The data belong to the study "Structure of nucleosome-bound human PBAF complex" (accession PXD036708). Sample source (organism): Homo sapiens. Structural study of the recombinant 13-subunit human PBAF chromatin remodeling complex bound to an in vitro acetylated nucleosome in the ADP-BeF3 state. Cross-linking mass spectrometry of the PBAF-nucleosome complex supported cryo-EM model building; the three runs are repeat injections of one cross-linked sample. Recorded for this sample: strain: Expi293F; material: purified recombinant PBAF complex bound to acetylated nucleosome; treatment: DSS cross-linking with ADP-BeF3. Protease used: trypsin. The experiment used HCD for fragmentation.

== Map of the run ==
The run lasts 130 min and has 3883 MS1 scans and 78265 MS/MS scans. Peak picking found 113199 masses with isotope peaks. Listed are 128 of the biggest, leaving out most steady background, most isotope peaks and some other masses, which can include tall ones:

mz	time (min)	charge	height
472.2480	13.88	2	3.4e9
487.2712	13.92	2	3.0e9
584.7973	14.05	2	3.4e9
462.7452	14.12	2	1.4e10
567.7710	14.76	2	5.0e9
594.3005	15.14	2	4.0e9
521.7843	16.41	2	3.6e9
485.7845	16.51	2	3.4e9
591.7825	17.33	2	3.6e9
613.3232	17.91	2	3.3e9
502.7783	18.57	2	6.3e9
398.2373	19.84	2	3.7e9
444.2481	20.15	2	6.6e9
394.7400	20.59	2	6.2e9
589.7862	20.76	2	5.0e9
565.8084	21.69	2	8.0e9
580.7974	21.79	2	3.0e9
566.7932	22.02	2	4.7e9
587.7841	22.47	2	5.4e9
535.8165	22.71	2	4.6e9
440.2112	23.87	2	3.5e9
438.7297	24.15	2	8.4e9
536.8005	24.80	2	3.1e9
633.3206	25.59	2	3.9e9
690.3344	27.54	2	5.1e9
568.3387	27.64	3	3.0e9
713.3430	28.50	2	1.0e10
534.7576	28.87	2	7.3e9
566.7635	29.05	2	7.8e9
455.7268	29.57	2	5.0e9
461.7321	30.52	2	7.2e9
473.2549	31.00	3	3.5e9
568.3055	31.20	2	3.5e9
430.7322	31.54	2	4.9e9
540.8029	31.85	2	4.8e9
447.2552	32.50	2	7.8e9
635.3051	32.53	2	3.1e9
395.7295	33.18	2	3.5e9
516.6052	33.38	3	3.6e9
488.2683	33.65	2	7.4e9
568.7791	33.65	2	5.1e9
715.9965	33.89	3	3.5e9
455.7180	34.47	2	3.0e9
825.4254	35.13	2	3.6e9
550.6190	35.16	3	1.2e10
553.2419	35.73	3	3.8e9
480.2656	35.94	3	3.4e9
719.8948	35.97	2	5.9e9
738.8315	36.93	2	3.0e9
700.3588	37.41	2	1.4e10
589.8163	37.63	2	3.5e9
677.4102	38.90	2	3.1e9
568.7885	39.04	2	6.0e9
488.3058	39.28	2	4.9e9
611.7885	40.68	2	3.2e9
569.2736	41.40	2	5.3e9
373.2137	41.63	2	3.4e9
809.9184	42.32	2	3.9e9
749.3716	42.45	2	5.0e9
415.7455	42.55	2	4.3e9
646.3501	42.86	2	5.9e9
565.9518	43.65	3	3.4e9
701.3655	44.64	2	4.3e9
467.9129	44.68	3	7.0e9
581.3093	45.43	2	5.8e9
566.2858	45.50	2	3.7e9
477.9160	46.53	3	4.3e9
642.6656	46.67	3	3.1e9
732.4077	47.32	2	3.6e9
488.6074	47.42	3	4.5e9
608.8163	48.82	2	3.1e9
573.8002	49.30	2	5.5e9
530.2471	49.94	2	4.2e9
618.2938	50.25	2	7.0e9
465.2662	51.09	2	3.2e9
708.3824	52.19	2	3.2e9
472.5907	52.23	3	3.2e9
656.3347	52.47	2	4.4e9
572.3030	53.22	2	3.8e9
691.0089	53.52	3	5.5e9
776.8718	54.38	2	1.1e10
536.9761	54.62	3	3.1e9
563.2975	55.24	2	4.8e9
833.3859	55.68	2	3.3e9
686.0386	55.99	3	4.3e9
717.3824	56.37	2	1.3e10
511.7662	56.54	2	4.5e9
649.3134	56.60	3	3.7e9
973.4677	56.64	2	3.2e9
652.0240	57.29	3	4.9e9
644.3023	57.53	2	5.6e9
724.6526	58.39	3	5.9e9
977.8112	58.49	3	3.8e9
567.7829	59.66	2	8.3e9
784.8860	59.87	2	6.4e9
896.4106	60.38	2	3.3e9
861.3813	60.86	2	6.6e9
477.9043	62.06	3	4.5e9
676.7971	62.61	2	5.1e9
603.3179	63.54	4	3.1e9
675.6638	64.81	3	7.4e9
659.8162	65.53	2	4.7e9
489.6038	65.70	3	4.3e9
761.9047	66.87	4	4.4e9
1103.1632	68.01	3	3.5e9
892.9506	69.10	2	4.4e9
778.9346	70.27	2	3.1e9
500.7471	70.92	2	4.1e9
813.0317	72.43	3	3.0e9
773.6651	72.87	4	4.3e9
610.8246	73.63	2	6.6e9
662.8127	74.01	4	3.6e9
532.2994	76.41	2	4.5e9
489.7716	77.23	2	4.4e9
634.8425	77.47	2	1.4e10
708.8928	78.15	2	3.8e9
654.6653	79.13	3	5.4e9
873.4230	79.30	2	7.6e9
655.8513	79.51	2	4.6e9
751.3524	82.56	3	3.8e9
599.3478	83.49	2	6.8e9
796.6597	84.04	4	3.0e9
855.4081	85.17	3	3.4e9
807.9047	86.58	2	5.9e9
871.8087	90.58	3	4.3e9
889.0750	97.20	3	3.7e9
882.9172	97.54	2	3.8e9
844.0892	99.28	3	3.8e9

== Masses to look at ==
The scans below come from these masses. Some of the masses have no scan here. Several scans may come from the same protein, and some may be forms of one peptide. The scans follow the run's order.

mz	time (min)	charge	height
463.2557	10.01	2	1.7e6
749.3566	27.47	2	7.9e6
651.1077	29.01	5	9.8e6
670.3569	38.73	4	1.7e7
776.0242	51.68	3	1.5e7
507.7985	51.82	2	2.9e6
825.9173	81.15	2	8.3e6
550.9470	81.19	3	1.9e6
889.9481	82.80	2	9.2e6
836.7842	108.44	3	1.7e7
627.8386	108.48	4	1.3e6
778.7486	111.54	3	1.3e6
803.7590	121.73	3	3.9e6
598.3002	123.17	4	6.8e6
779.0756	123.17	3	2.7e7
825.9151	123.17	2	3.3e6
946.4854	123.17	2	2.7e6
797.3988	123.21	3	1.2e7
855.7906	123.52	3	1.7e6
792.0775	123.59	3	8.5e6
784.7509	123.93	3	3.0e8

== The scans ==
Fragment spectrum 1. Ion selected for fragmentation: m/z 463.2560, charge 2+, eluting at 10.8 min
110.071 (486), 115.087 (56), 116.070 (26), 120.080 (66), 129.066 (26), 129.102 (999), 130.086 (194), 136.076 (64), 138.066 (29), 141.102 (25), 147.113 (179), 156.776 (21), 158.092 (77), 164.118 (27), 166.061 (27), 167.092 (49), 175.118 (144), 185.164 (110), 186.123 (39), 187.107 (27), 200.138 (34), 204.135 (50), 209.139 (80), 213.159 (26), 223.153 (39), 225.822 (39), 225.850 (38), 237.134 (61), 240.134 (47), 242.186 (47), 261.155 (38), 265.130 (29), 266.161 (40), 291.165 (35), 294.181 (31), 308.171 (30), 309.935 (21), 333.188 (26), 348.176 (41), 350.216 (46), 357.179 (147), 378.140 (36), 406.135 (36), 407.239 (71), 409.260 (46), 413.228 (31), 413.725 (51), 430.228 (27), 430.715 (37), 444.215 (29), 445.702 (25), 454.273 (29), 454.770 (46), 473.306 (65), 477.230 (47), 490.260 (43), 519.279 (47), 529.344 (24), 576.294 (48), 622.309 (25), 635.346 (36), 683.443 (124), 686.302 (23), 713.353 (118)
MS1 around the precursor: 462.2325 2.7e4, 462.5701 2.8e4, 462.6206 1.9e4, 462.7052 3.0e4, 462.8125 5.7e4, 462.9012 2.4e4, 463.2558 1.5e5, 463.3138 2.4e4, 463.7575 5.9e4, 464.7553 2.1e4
Identified fragments:
147.113	y(1) +K
204.135	y(2) +G
291.165	y(3) +S
477.230	y(4) +E[Carbamidomethyl]
576.294	y(5) +V
713.353	y(6) +H
357.179	y(6)^2
413.725	y(7)^2 +I
213.159	b(2) +VI
350.216	b(3) +H
635.346	b(5) +VE[Carbamidomethyl]
129.102	y(1)-H2O
130.086	y(1)-NH3
186.123	y(2)-H2O
187.107	y(2)-NH3
348.176	y(6)-H2O^2
185.164	a(2)
110.071	imm. H
Best candidate: VIHVE[Carbamidomethyl]SGK - 0.70

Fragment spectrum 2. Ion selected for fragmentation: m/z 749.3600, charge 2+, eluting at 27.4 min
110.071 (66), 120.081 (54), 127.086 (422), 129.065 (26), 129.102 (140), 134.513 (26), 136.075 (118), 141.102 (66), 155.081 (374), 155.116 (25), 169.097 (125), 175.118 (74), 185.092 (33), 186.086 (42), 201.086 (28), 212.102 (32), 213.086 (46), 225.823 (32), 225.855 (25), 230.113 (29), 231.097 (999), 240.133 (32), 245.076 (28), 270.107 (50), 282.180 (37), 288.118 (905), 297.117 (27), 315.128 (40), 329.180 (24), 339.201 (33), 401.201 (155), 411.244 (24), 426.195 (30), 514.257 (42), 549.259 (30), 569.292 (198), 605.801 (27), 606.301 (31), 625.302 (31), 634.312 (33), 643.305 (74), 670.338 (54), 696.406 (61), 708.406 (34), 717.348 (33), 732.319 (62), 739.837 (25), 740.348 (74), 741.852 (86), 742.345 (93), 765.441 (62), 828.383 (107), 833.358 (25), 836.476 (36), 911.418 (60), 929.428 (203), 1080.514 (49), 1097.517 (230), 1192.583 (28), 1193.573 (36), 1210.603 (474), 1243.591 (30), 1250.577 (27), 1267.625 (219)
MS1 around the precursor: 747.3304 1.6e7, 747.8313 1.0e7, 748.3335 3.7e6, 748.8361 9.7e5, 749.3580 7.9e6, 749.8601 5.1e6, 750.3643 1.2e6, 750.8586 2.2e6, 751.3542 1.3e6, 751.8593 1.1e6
Identified fragments:
231.097	y(2) +PD
288.118	y(3) +G
401.201	y(4) +I
569.292	y(6) +PA
670.338	y(7) +T
329.180	b(3) +KAE
514.257	b(5) +NA
643.305	b(6) +E
828.383	b(8) +GQ
929.428	b(9) +T
1097.517	b(11) +PA
549.259	b(11)^2
1210.603	b(12) +I
605.801	b(12)^2
1267.625	b(13) +G
634.312	b(13)^2
213.086	y(2)-H2O
270.107	y(3)-H2O
426.195	b(4)-NH3
911.418	b(9)-H2O
1192.583	b(12)-H2O
1193.573	b(12)-NH3
740.348	p-H2O^2
127.086	internal GP-CO
141.102	internal PA-CO
155.081	internal GP
169.097	internal PA
186.086	internal NA
201.086	internal AE
212.102	internal QT-H2O
230.113	internal QT
282.180	internal PAI
297.117	internal AEN-H2O
315.128	internal AEN
339.201	internal PAIG
606.301	b(12)^2 M+1
Best candidate: KAENAEGQTPAIGPD - 0.99

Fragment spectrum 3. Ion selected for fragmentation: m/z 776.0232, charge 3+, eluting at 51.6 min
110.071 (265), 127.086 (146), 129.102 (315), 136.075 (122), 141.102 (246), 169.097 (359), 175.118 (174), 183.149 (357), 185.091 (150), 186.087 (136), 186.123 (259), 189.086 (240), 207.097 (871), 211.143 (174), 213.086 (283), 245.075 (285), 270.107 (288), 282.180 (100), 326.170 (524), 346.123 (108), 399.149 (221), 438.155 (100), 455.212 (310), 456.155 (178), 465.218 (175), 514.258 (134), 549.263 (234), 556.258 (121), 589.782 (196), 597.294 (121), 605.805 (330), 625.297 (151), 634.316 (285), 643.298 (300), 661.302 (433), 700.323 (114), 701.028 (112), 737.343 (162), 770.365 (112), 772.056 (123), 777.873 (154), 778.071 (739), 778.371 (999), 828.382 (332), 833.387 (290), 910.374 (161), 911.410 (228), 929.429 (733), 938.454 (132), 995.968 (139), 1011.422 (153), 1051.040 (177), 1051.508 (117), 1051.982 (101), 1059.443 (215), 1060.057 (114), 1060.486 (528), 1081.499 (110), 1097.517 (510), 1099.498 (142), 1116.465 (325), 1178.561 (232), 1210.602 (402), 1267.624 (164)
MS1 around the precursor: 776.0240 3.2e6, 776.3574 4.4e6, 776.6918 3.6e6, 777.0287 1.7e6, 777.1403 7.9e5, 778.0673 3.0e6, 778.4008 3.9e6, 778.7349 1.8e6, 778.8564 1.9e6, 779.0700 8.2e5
Compared with scan 2, this peptide measures about 828.34 Da heavier. The peaks in common include that scan's b(8), b(9), b(11), b(11)^2, b(12), b(12)^2, b(13) and b(13)^2. Shifted by that mass: scan 2's y(2) to 1059.443 (y(10) here), y(3) to 1116.465 (y(11) here).
Identified fragments:
207.097	y(2) +TS
661.302	y(6)
1059.443	y(10)
1116.465	y(11) +G
514.258	b(5)
643.298	b(6) +E
700.323	b(7) +G
828.382	b(8) +Q
929.429	b(9) +T
465.218	b(9)^2
1097.517	b(11) +PA
549.263	b(11)^2
1210.602	b(12) +I
605.805	b(12)^2
1267.624	b(13) +G
634.316	b(13)^2
833.387	b(17)^2
938.454	b(19)^2 +PL
995.968	b(20)^2 +D
1060.486	b(21)^2 +E
189.086	y(2)-H2O
625.297	b(6)-H2O
911.410	b(9)-H2O
597.294	b(12)-NH3^2
1051.982	b(21)-NH3^2
141.102	internal PA-CO
169.097	internal PA
183.149	internal PL-CO
185.091	internal PD-CO
186.087	internal NA
211.143	internal PL
213.086	internal PD
245.075	internal DE
270.107	internal GPD
282.180	internal PAI
326.170	internal PLD
346.123	internal DET
399.149	internal PDGE
455.212	internal EPLD
556.258	internal PLDET
Best candidate: KAENAEGQTPAIGPDGEPLDETS - 0.99

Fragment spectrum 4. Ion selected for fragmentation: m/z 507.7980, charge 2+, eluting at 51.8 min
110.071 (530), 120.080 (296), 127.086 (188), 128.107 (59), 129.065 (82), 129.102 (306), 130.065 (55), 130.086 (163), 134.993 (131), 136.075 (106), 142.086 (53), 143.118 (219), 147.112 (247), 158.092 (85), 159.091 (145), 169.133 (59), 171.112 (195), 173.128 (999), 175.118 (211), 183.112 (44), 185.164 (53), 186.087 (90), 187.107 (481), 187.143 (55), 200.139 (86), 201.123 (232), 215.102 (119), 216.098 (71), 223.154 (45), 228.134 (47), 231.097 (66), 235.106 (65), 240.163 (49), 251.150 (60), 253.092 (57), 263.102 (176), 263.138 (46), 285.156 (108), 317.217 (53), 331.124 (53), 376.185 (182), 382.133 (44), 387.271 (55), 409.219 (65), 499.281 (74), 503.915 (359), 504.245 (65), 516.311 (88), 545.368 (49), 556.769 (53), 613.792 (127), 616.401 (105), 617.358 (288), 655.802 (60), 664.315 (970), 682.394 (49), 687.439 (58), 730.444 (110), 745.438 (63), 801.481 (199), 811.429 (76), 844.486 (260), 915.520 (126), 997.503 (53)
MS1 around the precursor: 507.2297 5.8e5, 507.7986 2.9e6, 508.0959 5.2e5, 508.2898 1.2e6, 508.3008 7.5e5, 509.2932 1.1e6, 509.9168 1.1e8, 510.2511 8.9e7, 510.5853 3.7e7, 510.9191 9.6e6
Identified fragments:
175.118	y(1) +R
387.271	y(3) +LV
516.311	y(4) +E
617.358	y(5) +T
730.444	y(6) +L
844.486	y(7) +N
915.520	y(8) +A
171.112	b(2) +VA
285.156	b(3) +N
499.281	b(5) +LT
158.092	y(1)-NH3
143.118	a(2)
Best candidate: VANLTELVR - 0.99

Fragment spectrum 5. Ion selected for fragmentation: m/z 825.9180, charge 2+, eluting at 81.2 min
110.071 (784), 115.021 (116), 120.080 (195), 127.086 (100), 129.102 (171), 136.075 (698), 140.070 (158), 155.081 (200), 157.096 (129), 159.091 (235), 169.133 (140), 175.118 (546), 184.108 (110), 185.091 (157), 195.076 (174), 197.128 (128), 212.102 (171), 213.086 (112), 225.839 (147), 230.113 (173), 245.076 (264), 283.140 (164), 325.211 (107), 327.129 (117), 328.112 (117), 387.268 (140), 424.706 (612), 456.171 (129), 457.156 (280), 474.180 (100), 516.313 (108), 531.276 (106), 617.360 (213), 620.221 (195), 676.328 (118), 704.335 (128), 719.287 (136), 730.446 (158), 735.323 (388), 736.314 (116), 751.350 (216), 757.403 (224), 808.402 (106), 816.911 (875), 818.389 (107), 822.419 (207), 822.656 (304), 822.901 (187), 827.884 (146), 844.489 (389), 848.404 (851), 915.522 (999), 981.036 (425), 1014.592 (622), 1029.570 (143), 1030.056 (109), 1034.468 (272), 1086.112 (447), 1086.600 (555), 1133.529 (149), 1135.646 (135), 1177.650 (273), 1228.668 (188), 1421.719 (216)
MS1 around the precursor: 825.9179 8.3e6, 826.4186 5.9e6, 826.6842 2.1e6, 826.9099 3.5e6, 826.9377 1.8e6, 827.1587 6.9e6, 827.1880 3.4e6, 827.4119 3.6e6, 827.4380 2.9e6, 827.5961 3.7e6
Against scan 4, the neutral mass is about 636.24 Da heavier. Shared peaks include scan 4's y(1), y(3), y(4), y(5), y(6), y(7) and y(8).
Identified fragments:
175.118	y(1) +R
387.268	y(3) +LV
516.313	y(4) +E
617.360	y(5) +T
730.446	y(6) +L
844.489	y(7) +N
915.522	y(8) +A
1014.592	y(9) +V
1177.650	y(10) +Y
1421.719	y(12) +DE
230.113	b(2) +QT
474.180	b(4) +DE
736.314	b(6) +YV
1034.468	b(9) +ANL
212.102	b(2)-H2O
213.086	b(2)-NH3
327.129	b(3)-H2O
328.112	b(3)-NH3
456.171	b(4)-H2O
457.156	b(4)-NH3
620.221	b(5)-NH3
719.287	b(6)-NH3
816.911	p-H2O^2
245.076	internal DE
136.075	imm. Y
Best candidate: QTDEYVANLTELVR - 0.99

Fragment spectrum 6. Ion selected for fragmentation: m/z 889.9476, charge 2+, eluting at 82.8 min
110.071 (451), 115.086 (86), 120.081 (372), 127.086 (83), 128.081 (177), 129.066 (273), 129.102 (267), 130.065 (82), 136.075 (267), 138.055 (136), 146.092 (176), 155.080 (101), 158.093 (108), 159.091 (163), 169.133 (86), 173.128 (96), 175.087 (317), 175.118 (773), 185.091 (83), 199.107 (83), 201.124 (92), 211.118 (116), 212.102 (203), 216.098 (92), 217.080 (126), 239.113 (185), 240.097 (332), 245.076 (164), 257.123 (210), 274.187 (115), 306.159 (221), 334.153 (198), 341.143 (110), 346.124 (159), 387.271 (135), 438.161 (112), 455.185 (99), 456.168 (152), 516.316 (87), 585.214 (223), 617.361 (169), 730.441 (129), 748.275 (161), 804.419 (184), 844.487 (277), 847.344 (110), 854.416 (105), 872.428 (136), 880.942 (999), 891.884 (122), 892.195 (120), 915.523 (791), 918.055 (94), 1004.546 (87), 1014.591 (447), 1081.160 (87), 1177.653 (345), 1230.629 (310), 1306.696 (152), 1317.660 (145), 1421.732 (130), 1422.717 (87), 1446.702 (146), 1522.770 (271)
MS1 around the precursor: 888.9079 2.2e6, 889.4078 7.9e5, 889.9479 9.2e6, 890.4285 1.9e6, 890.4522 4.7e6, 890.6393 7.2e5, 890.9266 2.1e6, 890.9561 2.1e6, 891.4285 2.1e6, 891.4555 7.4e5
Compared with scan 5, the neutral mass is about 128.06 Da heavier. The peaks in common include that scan's y(4), y(5), y(6), y(7), y(8), y(9), y(10) and y(12).
Identified fragments:
175.118	y(1) +R
274.187	y(2) +V
387.271	y(3) +L
516.316	y(4) +E
617.361	y(5) +T
730.441	y(6) +L
844.487	y(7) +N
915.523	y(8) +A
1014.591	y(9) +V
1177.653	y(10) +Y
1306.696	y(11) +E
1421.732	y(12) +D
1522.770	y(13) +T
257.123	b(2) +QQ
158.093	y(1)-NH3
239.113	b(2)-H2O
240.097	b(2)-NH3
341.143	b(3)-NH3
455.185	b(4)-H2O
456.168	b(4)-NH3
585.214	b(5)-NH3
748.275	b(6)-NH3
847.344	b(7)-NH3
880.942	p-H2O^2
217.080	internal TD
245.076	internal DE
346.124	internal TDE
136.075	imm. Y
Best candidate: QQTDEYVANLTELVR - 0.99

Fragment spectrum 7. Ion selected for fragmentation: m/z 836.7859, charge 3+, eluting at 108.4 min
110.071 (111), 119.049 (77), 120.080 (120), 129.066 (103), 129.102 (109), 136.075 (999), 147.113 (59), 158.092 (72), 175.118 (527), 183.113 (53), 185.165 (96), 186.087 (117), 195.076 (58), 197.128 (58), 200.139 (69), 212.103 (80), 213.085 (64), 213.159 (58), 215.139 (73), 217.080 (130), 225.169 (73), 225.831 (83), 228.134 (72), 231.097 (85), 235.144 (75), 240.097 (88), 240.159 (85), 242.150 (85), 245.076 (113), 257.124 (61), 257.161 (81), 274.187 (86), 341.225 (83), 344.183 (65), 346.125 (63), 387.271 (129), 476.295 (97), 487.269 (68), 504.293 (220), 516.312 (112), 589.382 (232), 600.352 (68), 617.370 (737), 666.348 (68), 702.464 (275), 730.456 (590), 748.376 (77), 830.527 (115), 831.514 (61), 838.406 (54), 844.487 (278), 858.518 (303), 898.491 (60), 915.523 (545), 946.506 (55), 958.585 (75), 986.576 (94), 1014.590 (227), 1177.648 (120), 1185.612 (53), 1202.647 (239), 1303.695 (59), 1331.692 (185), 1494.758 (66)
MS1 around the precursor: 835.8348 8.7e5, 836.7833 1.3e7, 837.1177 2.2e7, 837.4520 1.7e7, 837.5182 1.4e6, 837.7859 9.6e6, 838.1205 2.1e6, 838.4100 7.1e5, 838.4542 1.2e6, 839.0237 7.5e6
Compared with scan 6, the neutral mass is about 729.46 Da heavier. Shared peaks include scan 6's y(1), y(2), y(3), y(4), y(7), y(8), y(9) and y(10). Shifted by that mass: that scan's b(2) to 986.576 (b(8) here).
Identified fragments:
175.118	y(1) +R
274.187	y(2) +V
387.271	y(3) +L
516.312	y(4) +E
844.487	y(7) +NLT
915.523	y(8) +A
1014.590	y(9) +V
1177.648	y(10) +Y
341.225	b(3) +RLA
504.293	b(4) +Y
617.370	b(5) +L
730.456	b(6) +L
858.518	b(7) +Q
986.576	b(8) +Q
1202.647	b(10) +TD
1331.692	b(11) +E
666.348	b(11)^2
1494.758	b(12) +Y
158.092	y(1)-NH3
257.161	y(2)-NH3
898.491	y(8)-NH3
487.269	b(4)-NH3
600.352	b(5)-NH3
1185.612	b(10)-NH3
476.295	a(4)
589.382	a(5)
702.464	a(6)
830.527	a(7)
958.585	a(8)
1303.695	a(11)
185.165	internal LV-CO
186.087	internal AN
197.128	internal LT-H2O
200.139	internal NL-CO
213.085	internal TE-H2O
213.159	internal LV
215.139	internal LT
217.080	internal TD
228.134	internal NL
231.097	internal TE
242.150	internal LQ
245.076	internal DE
257.124	internal QQ
344.183	internal LTE
346.125	internal TDE
136.075	imm. Y
Best candidate: RLAYLLQQTDEYVANLTELVR - 0.99

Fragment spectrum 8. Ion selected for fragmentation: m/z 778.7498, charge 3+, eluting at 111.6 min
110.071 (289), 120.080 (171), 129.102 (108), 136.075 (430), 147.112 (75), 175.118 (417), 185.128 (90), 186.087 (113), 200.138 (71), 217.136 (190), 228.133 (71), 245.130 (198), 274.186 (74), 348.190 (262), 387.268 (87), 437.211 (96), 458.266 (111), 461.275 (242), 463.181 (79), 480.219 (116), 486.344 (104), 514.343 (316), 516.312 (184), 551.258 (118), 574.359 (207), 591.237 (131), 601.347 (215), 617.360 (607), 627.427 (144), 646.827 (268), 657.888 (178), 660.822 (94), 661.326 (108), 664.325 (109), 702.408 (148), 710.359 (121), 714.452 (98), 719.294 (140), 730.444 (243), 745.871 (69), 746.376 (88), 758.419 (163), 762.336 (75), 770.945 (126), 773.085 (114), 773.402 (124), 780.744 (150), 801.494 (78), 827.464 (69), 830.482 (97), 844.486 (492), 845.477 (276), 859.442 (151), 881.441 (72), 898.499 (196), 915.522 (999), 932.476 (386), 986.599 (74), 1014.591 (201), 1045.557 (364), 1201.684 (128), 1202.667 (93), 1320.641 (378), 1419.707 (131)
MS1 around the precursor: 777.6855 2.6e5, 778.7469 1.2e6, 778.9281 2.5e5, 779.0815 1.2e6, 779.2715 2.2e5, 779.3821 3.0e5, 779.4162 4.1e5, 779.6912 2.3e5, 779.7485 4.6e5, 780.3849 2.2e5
Identified fragments:
175.118	y(1) +R
274.186	y(2) +V
387.268	y(3) +L
516.312	y(4) +E
617.360	y(5) +T
730.444	y(6) +L
844.486	y(7) +N
915.522	y(8) +A
458.266	y(8)^2
1014.591	y(9) +V
185.128	b(2) +LA
348.190	b(3) +Y
461.275	b(4) +L
574.359	b(5) +L
1320.641	b(11)
1419.707	b(12) +V
827.464	y(7)-NH3
898.499	y(8)-NH3
186.087	internal AN
200.138	internal NL-CO
228.133	internal NL
136.075	imm. Y
Best candidate: LAYLLQQTD[Dehydrated]EYVANLTELVR - 0.40; alternatively LAYLLQQT[Dehydrated]DEYVANLTELVR - 0.30; alternatively LAYLLQQTDE[Dehydrated]YVANLTELVR - 0.15
The peaks do not settle the modification site.

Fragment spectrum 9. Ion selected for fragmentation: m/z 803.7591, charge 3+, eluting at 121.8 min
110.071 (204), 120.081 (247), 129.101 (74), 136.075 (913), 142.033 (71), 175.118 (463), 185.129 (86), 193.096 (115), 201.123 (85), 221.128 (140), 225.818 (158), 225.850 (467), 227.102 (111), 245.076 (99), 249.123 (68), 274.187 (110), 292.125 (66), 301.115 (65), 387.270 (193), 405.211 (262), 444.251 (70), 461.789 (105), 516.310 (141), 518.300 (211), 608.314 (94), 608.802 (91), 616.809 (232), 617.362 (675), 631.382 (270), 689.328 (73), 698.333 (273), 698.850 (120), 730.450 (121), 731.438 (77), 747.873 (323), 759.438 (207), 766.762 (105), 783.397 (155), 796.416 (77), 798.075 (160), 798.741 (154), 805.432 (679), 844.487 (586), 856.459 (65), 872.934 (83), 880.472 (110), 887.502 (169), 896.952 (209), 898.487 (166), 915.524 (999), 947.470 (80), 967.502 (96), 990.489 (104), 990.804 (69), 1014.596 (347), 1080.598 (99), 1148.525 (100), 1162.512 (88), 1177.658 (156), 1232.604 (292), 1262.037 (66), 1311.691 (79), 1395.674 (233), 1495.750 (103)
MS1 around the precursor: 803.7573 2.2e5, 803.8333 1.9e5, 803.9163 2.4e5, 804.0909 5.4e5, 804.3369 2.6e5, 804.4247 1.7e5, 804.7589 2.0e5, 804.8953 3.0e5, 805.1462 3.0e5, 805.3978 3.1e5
Identified fragments: no assignments
Best candidate: unassigned

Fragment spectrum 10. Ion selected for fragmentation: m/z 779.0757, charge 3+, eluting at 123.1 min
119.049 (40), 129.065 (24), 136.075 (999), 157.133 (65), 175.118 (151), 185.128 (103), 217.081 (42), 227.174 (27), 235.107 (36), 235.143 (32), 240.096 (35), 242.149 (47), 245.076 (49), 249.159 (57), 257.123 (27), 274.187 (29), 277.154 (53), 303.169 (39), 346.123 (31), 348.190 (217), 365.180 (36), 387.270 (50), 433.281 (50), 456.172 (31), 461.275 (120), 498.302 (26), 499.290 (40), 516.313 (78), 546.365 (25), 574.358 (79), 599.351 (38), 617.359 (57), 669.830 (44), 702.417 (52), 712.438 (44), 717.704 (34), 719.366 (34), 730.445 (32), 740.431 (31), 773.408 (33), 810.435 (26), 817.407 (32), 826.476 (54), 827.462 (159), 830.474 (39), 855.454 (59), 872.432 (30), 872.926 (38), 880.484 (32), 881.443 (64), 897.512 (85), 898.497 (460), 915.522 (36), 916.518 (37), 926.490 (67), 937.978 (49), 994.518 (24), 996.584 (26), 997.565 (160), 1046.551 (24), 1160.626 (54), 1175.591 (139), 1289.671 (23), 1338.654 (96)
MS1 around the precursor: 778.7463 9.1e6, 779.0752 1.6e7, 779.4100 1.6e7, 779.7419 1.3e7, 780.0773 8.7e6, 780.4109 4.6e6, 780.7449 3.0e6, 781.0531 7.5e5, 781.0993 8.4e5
Relative to scan 7, the neutral mass is about 173.13 Da lighter. The peaks in common include that scan's y(1), y(2), y(3) and y(4).
Identified fragments:
175.118	y(1) +R
274.187	y(2) +V
387.270	y(3) +L
516.313	y(4) +E
617.359	y(5) +T
730.445	y(6) +L
827.462	y(7) +N[Ammonia-loss]
898.497	y(8) +A
997.565	y(9) +V
499.290	y(9)^2
1160.626	y(10) +Y
1289.671	y(11) +E
817.407	y(14)^2 +QTD
937.978	y(16)^2 +LQ
994.518	y(17)^2 +L
717.704	y(18)^3 +Y
185.128	b(2) +LA
348.190	b(3) +Y
461.275	b(4) +L
574.358	b(5) +L
702.417	b(6) +Q
830.474	b(7) +Q
1046.551	b(9) +TD
1175.591	b(10) +E
1338.654	b(11) +Y
498.302	y(4)-H2O
599.351	y(5)-H2O
712.438	y(6)-H2O
810.435	y(7)-NH3
880.484	y(8)-H2O
872.432	y(15)-H2O^2
872.926	y(15)-NH3^2
157.133	a(2)
433.281	a(4)
546.365	a(5)
773.408	p-NH3^3
217.081	internal TD
227.174	internal LL
235.107	internal AY
242.149	internal LQ
245.076	internal DE
249.159	internal YL-CO
257.123	internal QQ
277.154	internal YL
346.123	internal TDE
136.075	imm. Y
Best candidate: LAYLLQQTDEYVAN[Ammonia-loss]LTELVR - 0.75

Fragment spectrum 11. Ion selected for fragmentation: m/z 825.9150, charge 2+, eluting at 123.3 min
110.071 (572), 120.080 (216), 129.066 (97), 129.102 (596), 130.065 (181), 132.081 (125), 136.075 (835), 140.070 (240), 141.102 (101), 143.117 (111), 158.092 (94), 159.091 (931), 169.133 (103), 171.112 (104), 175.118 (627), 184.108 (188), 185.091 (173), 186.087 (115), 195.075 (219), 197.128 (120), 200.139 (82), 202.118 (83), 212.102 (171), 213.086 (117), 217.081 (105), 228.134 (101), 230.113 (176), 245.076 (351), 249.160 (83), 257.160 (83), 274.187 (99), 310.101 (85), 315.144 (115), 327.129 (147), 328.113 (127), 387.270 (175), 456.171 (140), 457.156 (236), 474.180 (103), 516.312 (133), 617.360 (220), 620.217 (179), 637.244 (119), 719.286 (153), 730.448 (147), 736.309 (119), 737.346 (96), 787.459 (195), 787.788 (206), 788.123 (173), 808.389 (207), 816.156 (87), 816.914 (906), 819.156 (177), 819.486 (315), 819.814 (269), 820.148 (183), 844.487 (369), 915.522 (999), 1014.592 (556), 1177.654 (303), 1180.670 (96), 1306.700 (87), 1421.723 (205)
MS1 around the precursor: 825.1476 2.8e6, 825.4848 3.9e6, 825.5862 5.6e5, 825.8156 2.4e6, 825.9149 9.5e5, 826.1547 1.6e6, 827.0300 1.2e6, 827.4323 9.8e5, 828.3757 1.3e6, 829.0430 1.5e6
The same precursor as scan 5, but 42 min later. Recurring here: that scan's y(4), y(5), y(6), y(7), y(8), y(9), y(10) and y(12).
Identified fragments:
175.118	y(1) +R
274.187	y(2) +V
387.270	y(3) +L
516.312	y(4) +E
617.360	y(5) +T
730.448	y(6) +L
844.487	y(7) +N
915.522	y(8) +A
1014.592	y(9) +V
1177.654	y(10) +Y
1306.700	y(11) +E
1421.723	y(12) +D
230.113	b(2) +QT
474.180	b(4) +DE
637.244	b(5) +Y
736.309	b(6) +V
158.092	y(1)-NH3
257.160	y(2)-NH3
212.102	b(2)-H2O
213.086	b(2)-NH3
327.129	b(3)-H2O
328.113	b(3)-NH3
456.171	b(4)-H2O
457.156	b(4)-NH3
620.217	b(5)-NH3
719.286	b(6)-NH3
202.118	a(2)
816.914	p-H2O^2
143.117	internal VA-CO
171.112	internal VA
186.087	internal AN
200.139	internal NL-CO
217.081	internal TD
228.134	internal NL
245.076	internal DE
136.075	imm. Y
Best candidate: QTDEYVANLTELVR - 0.99

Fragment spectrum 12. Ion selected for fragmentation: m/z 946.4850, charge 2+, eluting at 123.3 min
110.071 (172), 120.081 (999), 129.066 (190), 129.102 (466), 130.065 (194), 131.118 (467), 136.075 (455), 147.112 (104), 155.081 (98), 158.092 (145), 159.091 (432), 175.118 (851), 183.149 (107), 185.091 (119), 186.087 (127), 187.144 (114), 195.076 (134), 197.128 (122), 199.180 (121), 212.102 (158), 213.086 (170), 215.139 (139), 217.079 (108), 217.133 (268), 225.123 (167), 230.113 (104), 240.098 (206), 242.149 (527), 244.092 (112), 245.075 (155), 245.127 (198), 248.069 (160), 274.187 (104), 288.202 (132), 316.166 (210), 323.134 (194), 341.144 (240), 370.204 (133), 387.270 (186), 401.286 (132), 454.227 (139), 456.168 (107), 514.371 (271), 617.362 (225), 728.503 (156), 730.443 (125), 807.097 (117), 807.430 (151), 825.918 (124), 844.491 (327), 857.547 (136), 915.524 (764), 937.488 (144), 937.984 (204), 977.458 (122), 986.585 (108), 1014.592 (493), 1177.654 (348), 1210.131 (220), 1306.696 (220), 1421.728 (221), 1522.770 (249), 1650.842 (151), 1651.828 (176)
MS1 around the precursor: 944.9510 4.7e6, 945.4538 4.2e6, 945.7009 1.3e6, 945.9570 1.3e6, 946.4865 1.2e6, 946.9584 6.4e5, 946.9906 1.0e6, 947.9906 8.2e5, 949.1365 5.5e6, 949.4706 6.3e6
Against scan 6, this peptide measures about 113.07 Da heavier. Shared peaks include scan 6's y(6), y(7), y(8), y(9), y(10), y(11), y(12) and y(13). Shifted by that mass: scan 6's b(2) to 370.204 (b(3) here).
Identified fragments:
175.118	y(1) +R
274.187	y(2) +V
387.270	y(3) +L
617.362	y(5) +TE
730.443	y(6) +L
844.491	y(7) +N
915.524	y(8) +A
1014.592	y(9) +V
1177.654	y(10) +Y
1306.696	y(11) +E
1421.728	y(12) +D
1522.770	y(13) +T
1650.842	y(14) +Q
825.918	y(14)^2
242.149	b(2) +LQ
370.204	b(3) +Q
977.458	b(8)
158.092	y(1)-NH3
225.123	b(2)-NH3
454.227	b(4)-NH3
937.488	p-H2O^2
937.984	p-NH3^2
186.087	internal AN
187.144	internal LT-CO
197.128	internal LT-H2O
212.102	internal QT-H2O
215.139	internal LT
230.113	internal QT
245.075	internal DE
136.075	imm. Y
Best candidate: LQQTDEYVANLTELVR - 0.99

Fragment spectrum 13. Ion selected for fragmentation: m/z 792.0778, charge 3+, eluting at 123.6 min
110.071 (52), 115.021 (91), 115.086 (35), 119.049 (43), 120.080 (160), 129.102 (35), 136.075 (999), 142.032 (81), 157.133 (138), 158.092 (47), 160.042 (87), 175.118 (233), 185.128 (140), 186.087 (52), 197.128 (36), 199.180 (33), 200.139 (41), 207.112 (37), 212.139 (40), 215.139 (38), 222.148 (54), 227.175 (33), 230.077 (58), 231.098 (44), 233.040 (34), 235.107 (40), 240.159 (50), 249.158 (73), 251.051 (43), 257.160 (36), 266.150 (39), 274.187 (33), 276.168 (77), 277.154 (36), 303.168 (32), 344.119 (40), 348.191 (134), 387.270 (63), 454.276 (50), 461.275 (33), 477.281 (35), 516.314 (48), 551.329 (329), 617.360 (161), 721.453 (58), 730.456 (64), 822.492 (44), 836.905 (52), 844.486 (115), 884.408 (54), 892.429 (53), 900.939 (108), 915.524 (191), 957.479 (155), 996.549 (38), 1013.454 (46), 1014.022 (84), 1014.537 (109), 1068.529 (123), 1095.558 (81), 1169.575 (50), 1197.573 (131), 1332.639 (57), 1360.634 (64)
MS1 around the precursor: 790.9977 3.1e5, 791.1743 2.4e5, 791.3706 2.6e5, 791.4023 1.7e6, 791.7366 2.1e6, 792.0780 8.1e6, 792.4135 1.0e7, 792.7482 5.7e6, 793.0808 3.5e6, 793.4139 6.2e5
Against scan 7, the neutral mass is about 134.12 Da lighter. Shared peaks include that scan's y(1), y(2), y(3), y(4), y(7) and y(8). Shifted by that mass: scan 7's b(10) to 1068.529 (b(9) here), b(11) to 1197.573 (b(10) here), b(12) to 1360.634 (b(11) here).
Identified fragments:
175.118	y(1) +R
274.187	y(2) +V
387.270	y(3) +L
516.314	y(4) +E
617.360	y(5) +T
844.486	y(7) +NL
915.524	y(8) +A
836.905	y(14)^2
900.939	y(15)^2 +Q
957.479	y(16)^2 +L
1014.022	y(17)^2 +L
1095.558	y(18)^2 +Y
185.128	b(2) +LA
348.191	b(3) +Y
461.275	b(4) +L
1068.529	b(9)
1197.573	b(10) +E
1360.634	b(11) +Y
158.092	y(1)-NH3
257.160	y(2)-NH3
892.429	y(15)-NH3^2
157.133	a(2)
1169.575	a(10)
1332.639	a(11)
186.087	internal AN
197.128	internal LT-H2O
199.180	internal LL-CO
207.112	internal AY-CO
215.139	internal LT
227.175	internal LL
231.098	internal TE
235.107	internal AY
249.158	internal YL-CO
277.154	internal YL
136.075	imm. Y
Best candidate: LAYLLQQTDEYVANLTELVR and a sodium ion in place of a proton (+21.982 Da), position not fixed by the fragments - 0.90

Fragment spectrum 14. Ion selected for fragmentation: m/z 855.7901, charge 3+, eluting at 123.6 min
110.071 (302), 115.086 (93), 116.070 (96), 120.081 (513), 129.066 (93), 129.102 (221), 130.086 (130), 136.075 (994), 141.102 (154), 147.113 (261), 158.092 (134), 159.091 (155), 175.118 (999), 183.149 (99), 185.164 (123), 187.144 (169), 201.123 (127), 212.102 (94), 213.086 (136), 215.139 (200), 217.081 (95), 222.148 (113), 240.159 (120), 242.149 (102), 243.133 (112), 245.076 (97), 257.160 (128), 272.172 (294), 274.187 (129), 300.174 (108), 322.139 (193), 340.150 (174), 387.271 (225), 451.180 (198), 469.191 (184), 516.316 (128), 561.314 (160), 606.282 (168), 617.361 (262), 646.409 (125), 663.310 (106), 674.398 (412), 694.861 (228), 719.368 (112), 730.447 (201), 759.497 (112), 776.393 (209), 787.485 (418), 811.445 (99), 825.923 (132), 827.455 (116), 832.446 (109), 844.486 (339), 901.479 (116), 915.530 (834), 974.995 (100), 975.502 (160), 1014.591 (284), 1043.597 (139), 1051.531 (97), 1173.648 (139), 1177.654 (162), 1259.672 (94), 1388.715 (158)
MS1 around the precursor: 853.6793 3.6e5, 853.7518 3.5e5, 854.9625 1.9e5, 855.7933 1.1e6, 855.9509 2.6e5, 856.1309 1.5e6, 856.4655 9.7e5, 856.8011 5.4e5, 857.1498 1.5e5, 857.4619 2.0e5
Relative to scan 7, this peptide measures about 57.01 Da heavier. Shared peaks include that scan's y(1), y(2), y(3), y(4), y(7), y(9) and y(10). Moved by the same mass: scan 7's b(4) to 561.314, b(5) to 674.398, b(6) to 787.485, b(8) to 1043.597, b(10) to 1259.672.
Identified fragments:
175.118	y(1) +R
274.187	y(2) +V
387.271	y(3) +L
516.316	y(4) +E
617.361	y(5) +T
730.447	y(6) +L
844.486	y(7) +N
1014.591	y(9) +VA
1177.654	y(10) +Y
561.314	b(4)
674.398	b(5) +L
787.485	b(6) +L
1043.597	b(8) +QQ
1259.672	b(10) +TD
1388.715	b(11) +E
694.861	b(11)^2
776.393	b(12)^2 +Y
825.923	b(13)^2 +V
158.092	y(1)-NH3
257.160	y(2)-NH3
827.455	y(7)-NH3
187.144	internal LT-CO
215.139	internal LT
217.081	internal TD
242.149	internal LQ
243.133	internal EL
245.076	internal DE
136.075	imm. Y
Best candidate: [Carbamidomethyl]-RLAYLLQQTDEYVANLTELVR - 0.60

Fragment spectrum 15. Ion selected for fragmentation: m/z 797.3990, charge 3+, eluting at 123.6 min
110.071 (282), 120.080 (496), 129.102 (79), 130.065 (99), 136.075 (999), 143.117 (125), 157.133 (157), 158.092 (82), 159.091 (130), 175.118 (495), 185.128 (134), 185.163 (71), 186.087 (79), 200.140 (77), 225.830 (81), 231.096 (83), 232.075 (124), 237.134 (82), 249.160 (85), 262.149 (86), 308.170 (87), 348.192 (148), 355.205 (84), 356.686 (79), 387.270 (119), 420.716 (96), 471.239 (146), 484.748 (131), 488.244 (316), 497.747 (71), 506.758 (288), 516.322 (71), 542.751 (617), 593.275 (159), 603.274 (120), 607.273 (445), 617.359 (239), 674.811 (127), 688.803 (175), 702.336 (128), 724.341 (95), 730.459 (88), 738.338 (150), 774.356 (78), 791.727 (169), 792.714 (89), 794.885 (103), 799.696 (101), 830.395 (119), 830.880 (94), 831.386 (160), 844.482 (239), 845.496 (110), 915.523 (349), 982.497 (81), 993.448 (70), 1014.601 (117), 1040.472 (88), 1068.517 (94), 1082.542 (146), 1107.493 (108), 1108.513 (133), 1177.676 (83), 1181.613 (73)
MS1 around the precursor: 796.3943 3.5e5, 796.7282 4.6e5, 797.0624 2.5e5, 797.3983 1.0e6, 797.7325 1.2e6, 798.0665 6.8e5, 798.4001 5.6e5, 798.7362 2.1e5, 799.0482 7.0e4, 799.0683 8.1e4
Relative to scan 13, the neutral mass is about 15.96 Da heavier. Shared peaks include scan 13's b(2), b(3), y(1), y(3), y(4), y(5), y(7) and y(8).
Identified fragments:
175.118	y(1) +R
387.270	y(3) +LV
516.322	y(4) +E
617.359	y(5) +T
844.482	y(7) +NL
915.523	y(8) +A
1014.601	y(9) +V
185.128	b(2) +LA
348.192	b(3) +Y
158.092	y(1)-NH3
157.133	a(2)
791.727	p-NH3^3
136.075	imm. Y
Best candidate: LAYLLQQTDEYVANLTELVR with a calcium ion in place of two protons (+37.947 Da); the site is not settled - 0.90

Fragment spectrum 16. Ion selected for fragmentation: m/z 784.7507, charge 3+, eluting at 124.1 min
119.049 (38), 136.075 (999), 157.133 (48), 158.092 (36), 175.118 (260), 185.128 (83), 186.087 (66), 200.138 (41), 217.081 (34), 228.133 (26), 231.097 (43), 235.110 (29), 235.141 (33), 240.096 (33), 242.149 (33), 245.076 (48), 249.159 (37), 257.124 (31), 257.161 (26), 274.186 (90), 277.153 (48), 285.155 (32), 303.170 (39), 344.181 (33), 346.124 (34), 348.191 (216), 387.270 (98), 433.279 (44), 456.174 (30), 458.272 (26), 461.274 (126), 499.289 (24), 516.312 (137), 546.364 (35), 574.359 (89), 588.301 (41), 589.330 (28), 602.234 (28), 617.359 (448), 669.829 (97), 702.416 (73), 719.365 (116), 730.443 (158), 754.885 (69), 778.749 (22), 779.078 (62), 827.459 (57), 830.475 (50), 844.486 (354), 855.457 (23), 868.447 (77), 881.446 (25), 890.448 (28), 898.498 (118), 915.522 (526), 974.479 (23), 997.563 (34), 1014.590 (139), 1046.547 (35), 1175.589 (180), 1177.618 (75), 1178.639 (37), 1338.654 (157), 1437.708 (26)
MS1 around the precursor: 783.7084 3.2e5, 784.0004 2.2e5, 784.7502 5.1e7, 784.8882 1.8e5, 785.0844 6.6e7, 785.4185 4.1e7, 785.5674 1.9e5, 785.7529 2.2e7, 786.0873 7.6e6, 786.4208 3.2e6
Against scan 13, this peptide measures about 21.98 Da lighter. Recurring here: scan 13's b(4), y(1), y(2), y(3), y(4), y(5), y(7) and y(8). Shifted by that mass: scan 13's b(9) to 1046.547, b(10) to 1175.589, b(11) to 1338.654.
Identified fragments:
175.118	y(1) +R
274.186	y(2) +V
387.270	y(3) +L
516.312	y(4) +E
617.359	y(5) +T
730.443	y(6) +L
844.486	y(7) +N
915.522	y(8) +A
1014.590	y(9) +V
589.330	y(10)^2 +Y
185.128	b(2) +LA
348.191	b(3) +Y
461.274	b(4) +L
574.359	b(5) +L
702.416	b(6) +Q
830.475	b(7) +Q
1046.547	b(9) +TD
1175.589	b(10) +E
1338.654	b(11) +Y
158.092	y(1)-NH3
257.161	y(2)-NH3
499.289	y(4)-NH3
827.459	y(7)-NH3
898.498	y(8)-NH3
997.563	y(9)-NH3
157.133	a(2)
433.279	a(4)
546.364	a(5)
778.749	p-H2O^3
779.078	p-NH3^3
186.087	internal AN
200.138	internal NL-CO
217.081	internal TD
228.133	internal NL
231.097	internal TE
242.149	internal LQ
245.076	internal DE
249.159	internal YL-CO
257.124	internal QQ
277.153	internal YL
285.155	internal VAN
344.181	internal LTE
346.124	internal TDE
136.075	imm. Y
Best candidate: LAYLLQQTDEYVANLTELVR - 0.99

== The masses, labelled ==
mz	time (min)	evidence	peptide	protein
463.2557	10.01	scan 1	VIHVE[Carbamidomethyl]SGK (uncertain)	SMARCA4, if the peptide is right
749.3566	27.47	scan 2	KAENAEGQTPAIGPD	SMARCA4
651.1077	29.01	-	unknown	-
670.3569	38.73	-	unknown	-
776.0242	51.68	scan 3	KAENAEGQTPAIGPDGEPLDETS	SMARCA4
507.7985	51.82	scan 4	VANLTELVR	SMARCA4
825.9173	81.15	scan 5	QTDEYVANLTELVR	SMARCA4
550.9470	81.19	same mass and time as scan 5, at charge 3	QTDEYVANLTELVR	SMARCA4
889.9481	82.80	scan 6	QQTDEYVANLTELVR	SMARCA4
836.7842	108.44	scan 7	RLAYLLQQTDEYVANLTELVR	SMARCA4
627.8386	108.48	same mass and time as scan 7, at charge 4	RLAYLLQQTDEYVANLTELVR	SMARCA4
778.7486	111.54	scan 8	LAYLLQQTD[Dehydrated]EYVANLTELVR (site uncertain)	SMARCA4
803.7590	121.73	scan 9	unknown	-
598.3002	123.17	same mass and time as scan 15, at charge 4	LAYLLQQTDEYVANLTELVR, carrying a calcium ion in place of two protons (+37.947 Da) at an undetermined site	SMARCA4
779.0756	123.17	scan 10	LAYLLQQTDEYVAN[Ammonia-loss]LTELVR (uncertain)	SMARCA4, if the peptide is right
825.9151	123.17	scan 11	QTDEYVANLTELVR	SMARCA4
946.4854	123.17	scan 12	LQQTDEYVANLTELVR	SMARCA4
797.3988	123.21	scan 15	LAYLLQQTDEYVANLTELVR plus a calcium ion in place of two protons (+37.947 Da), site not determined	SMARCA4
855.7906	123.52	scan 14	[Carbamidomethyl]-RLAYLLQQTDEYVANLTELVR (uncertain)	SMARCA4, if the peptide is right
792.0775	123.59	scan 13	LAYLLQQTDEYVANLTELVR plus a sodium ion in place of a proton (+21.982 Da), site not determined	SMARCA4
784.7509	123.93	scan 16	LAYLLQQTDEYVANLTELVR	SMARCA4

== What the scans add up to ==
- Scans 2, 3, 4, 5, 6, 7, 8, 11, 12, 13, 15 and 16: 8 peptides of SWI/SNF-related matrix-associated actin-dependent regulator of chromatin subfamily A member 4 (SMARCA4, P51532). These scans cover residues 549-569 and 588-610 of its 1647 residues. Scans 1, 10 and 14 may belong here too.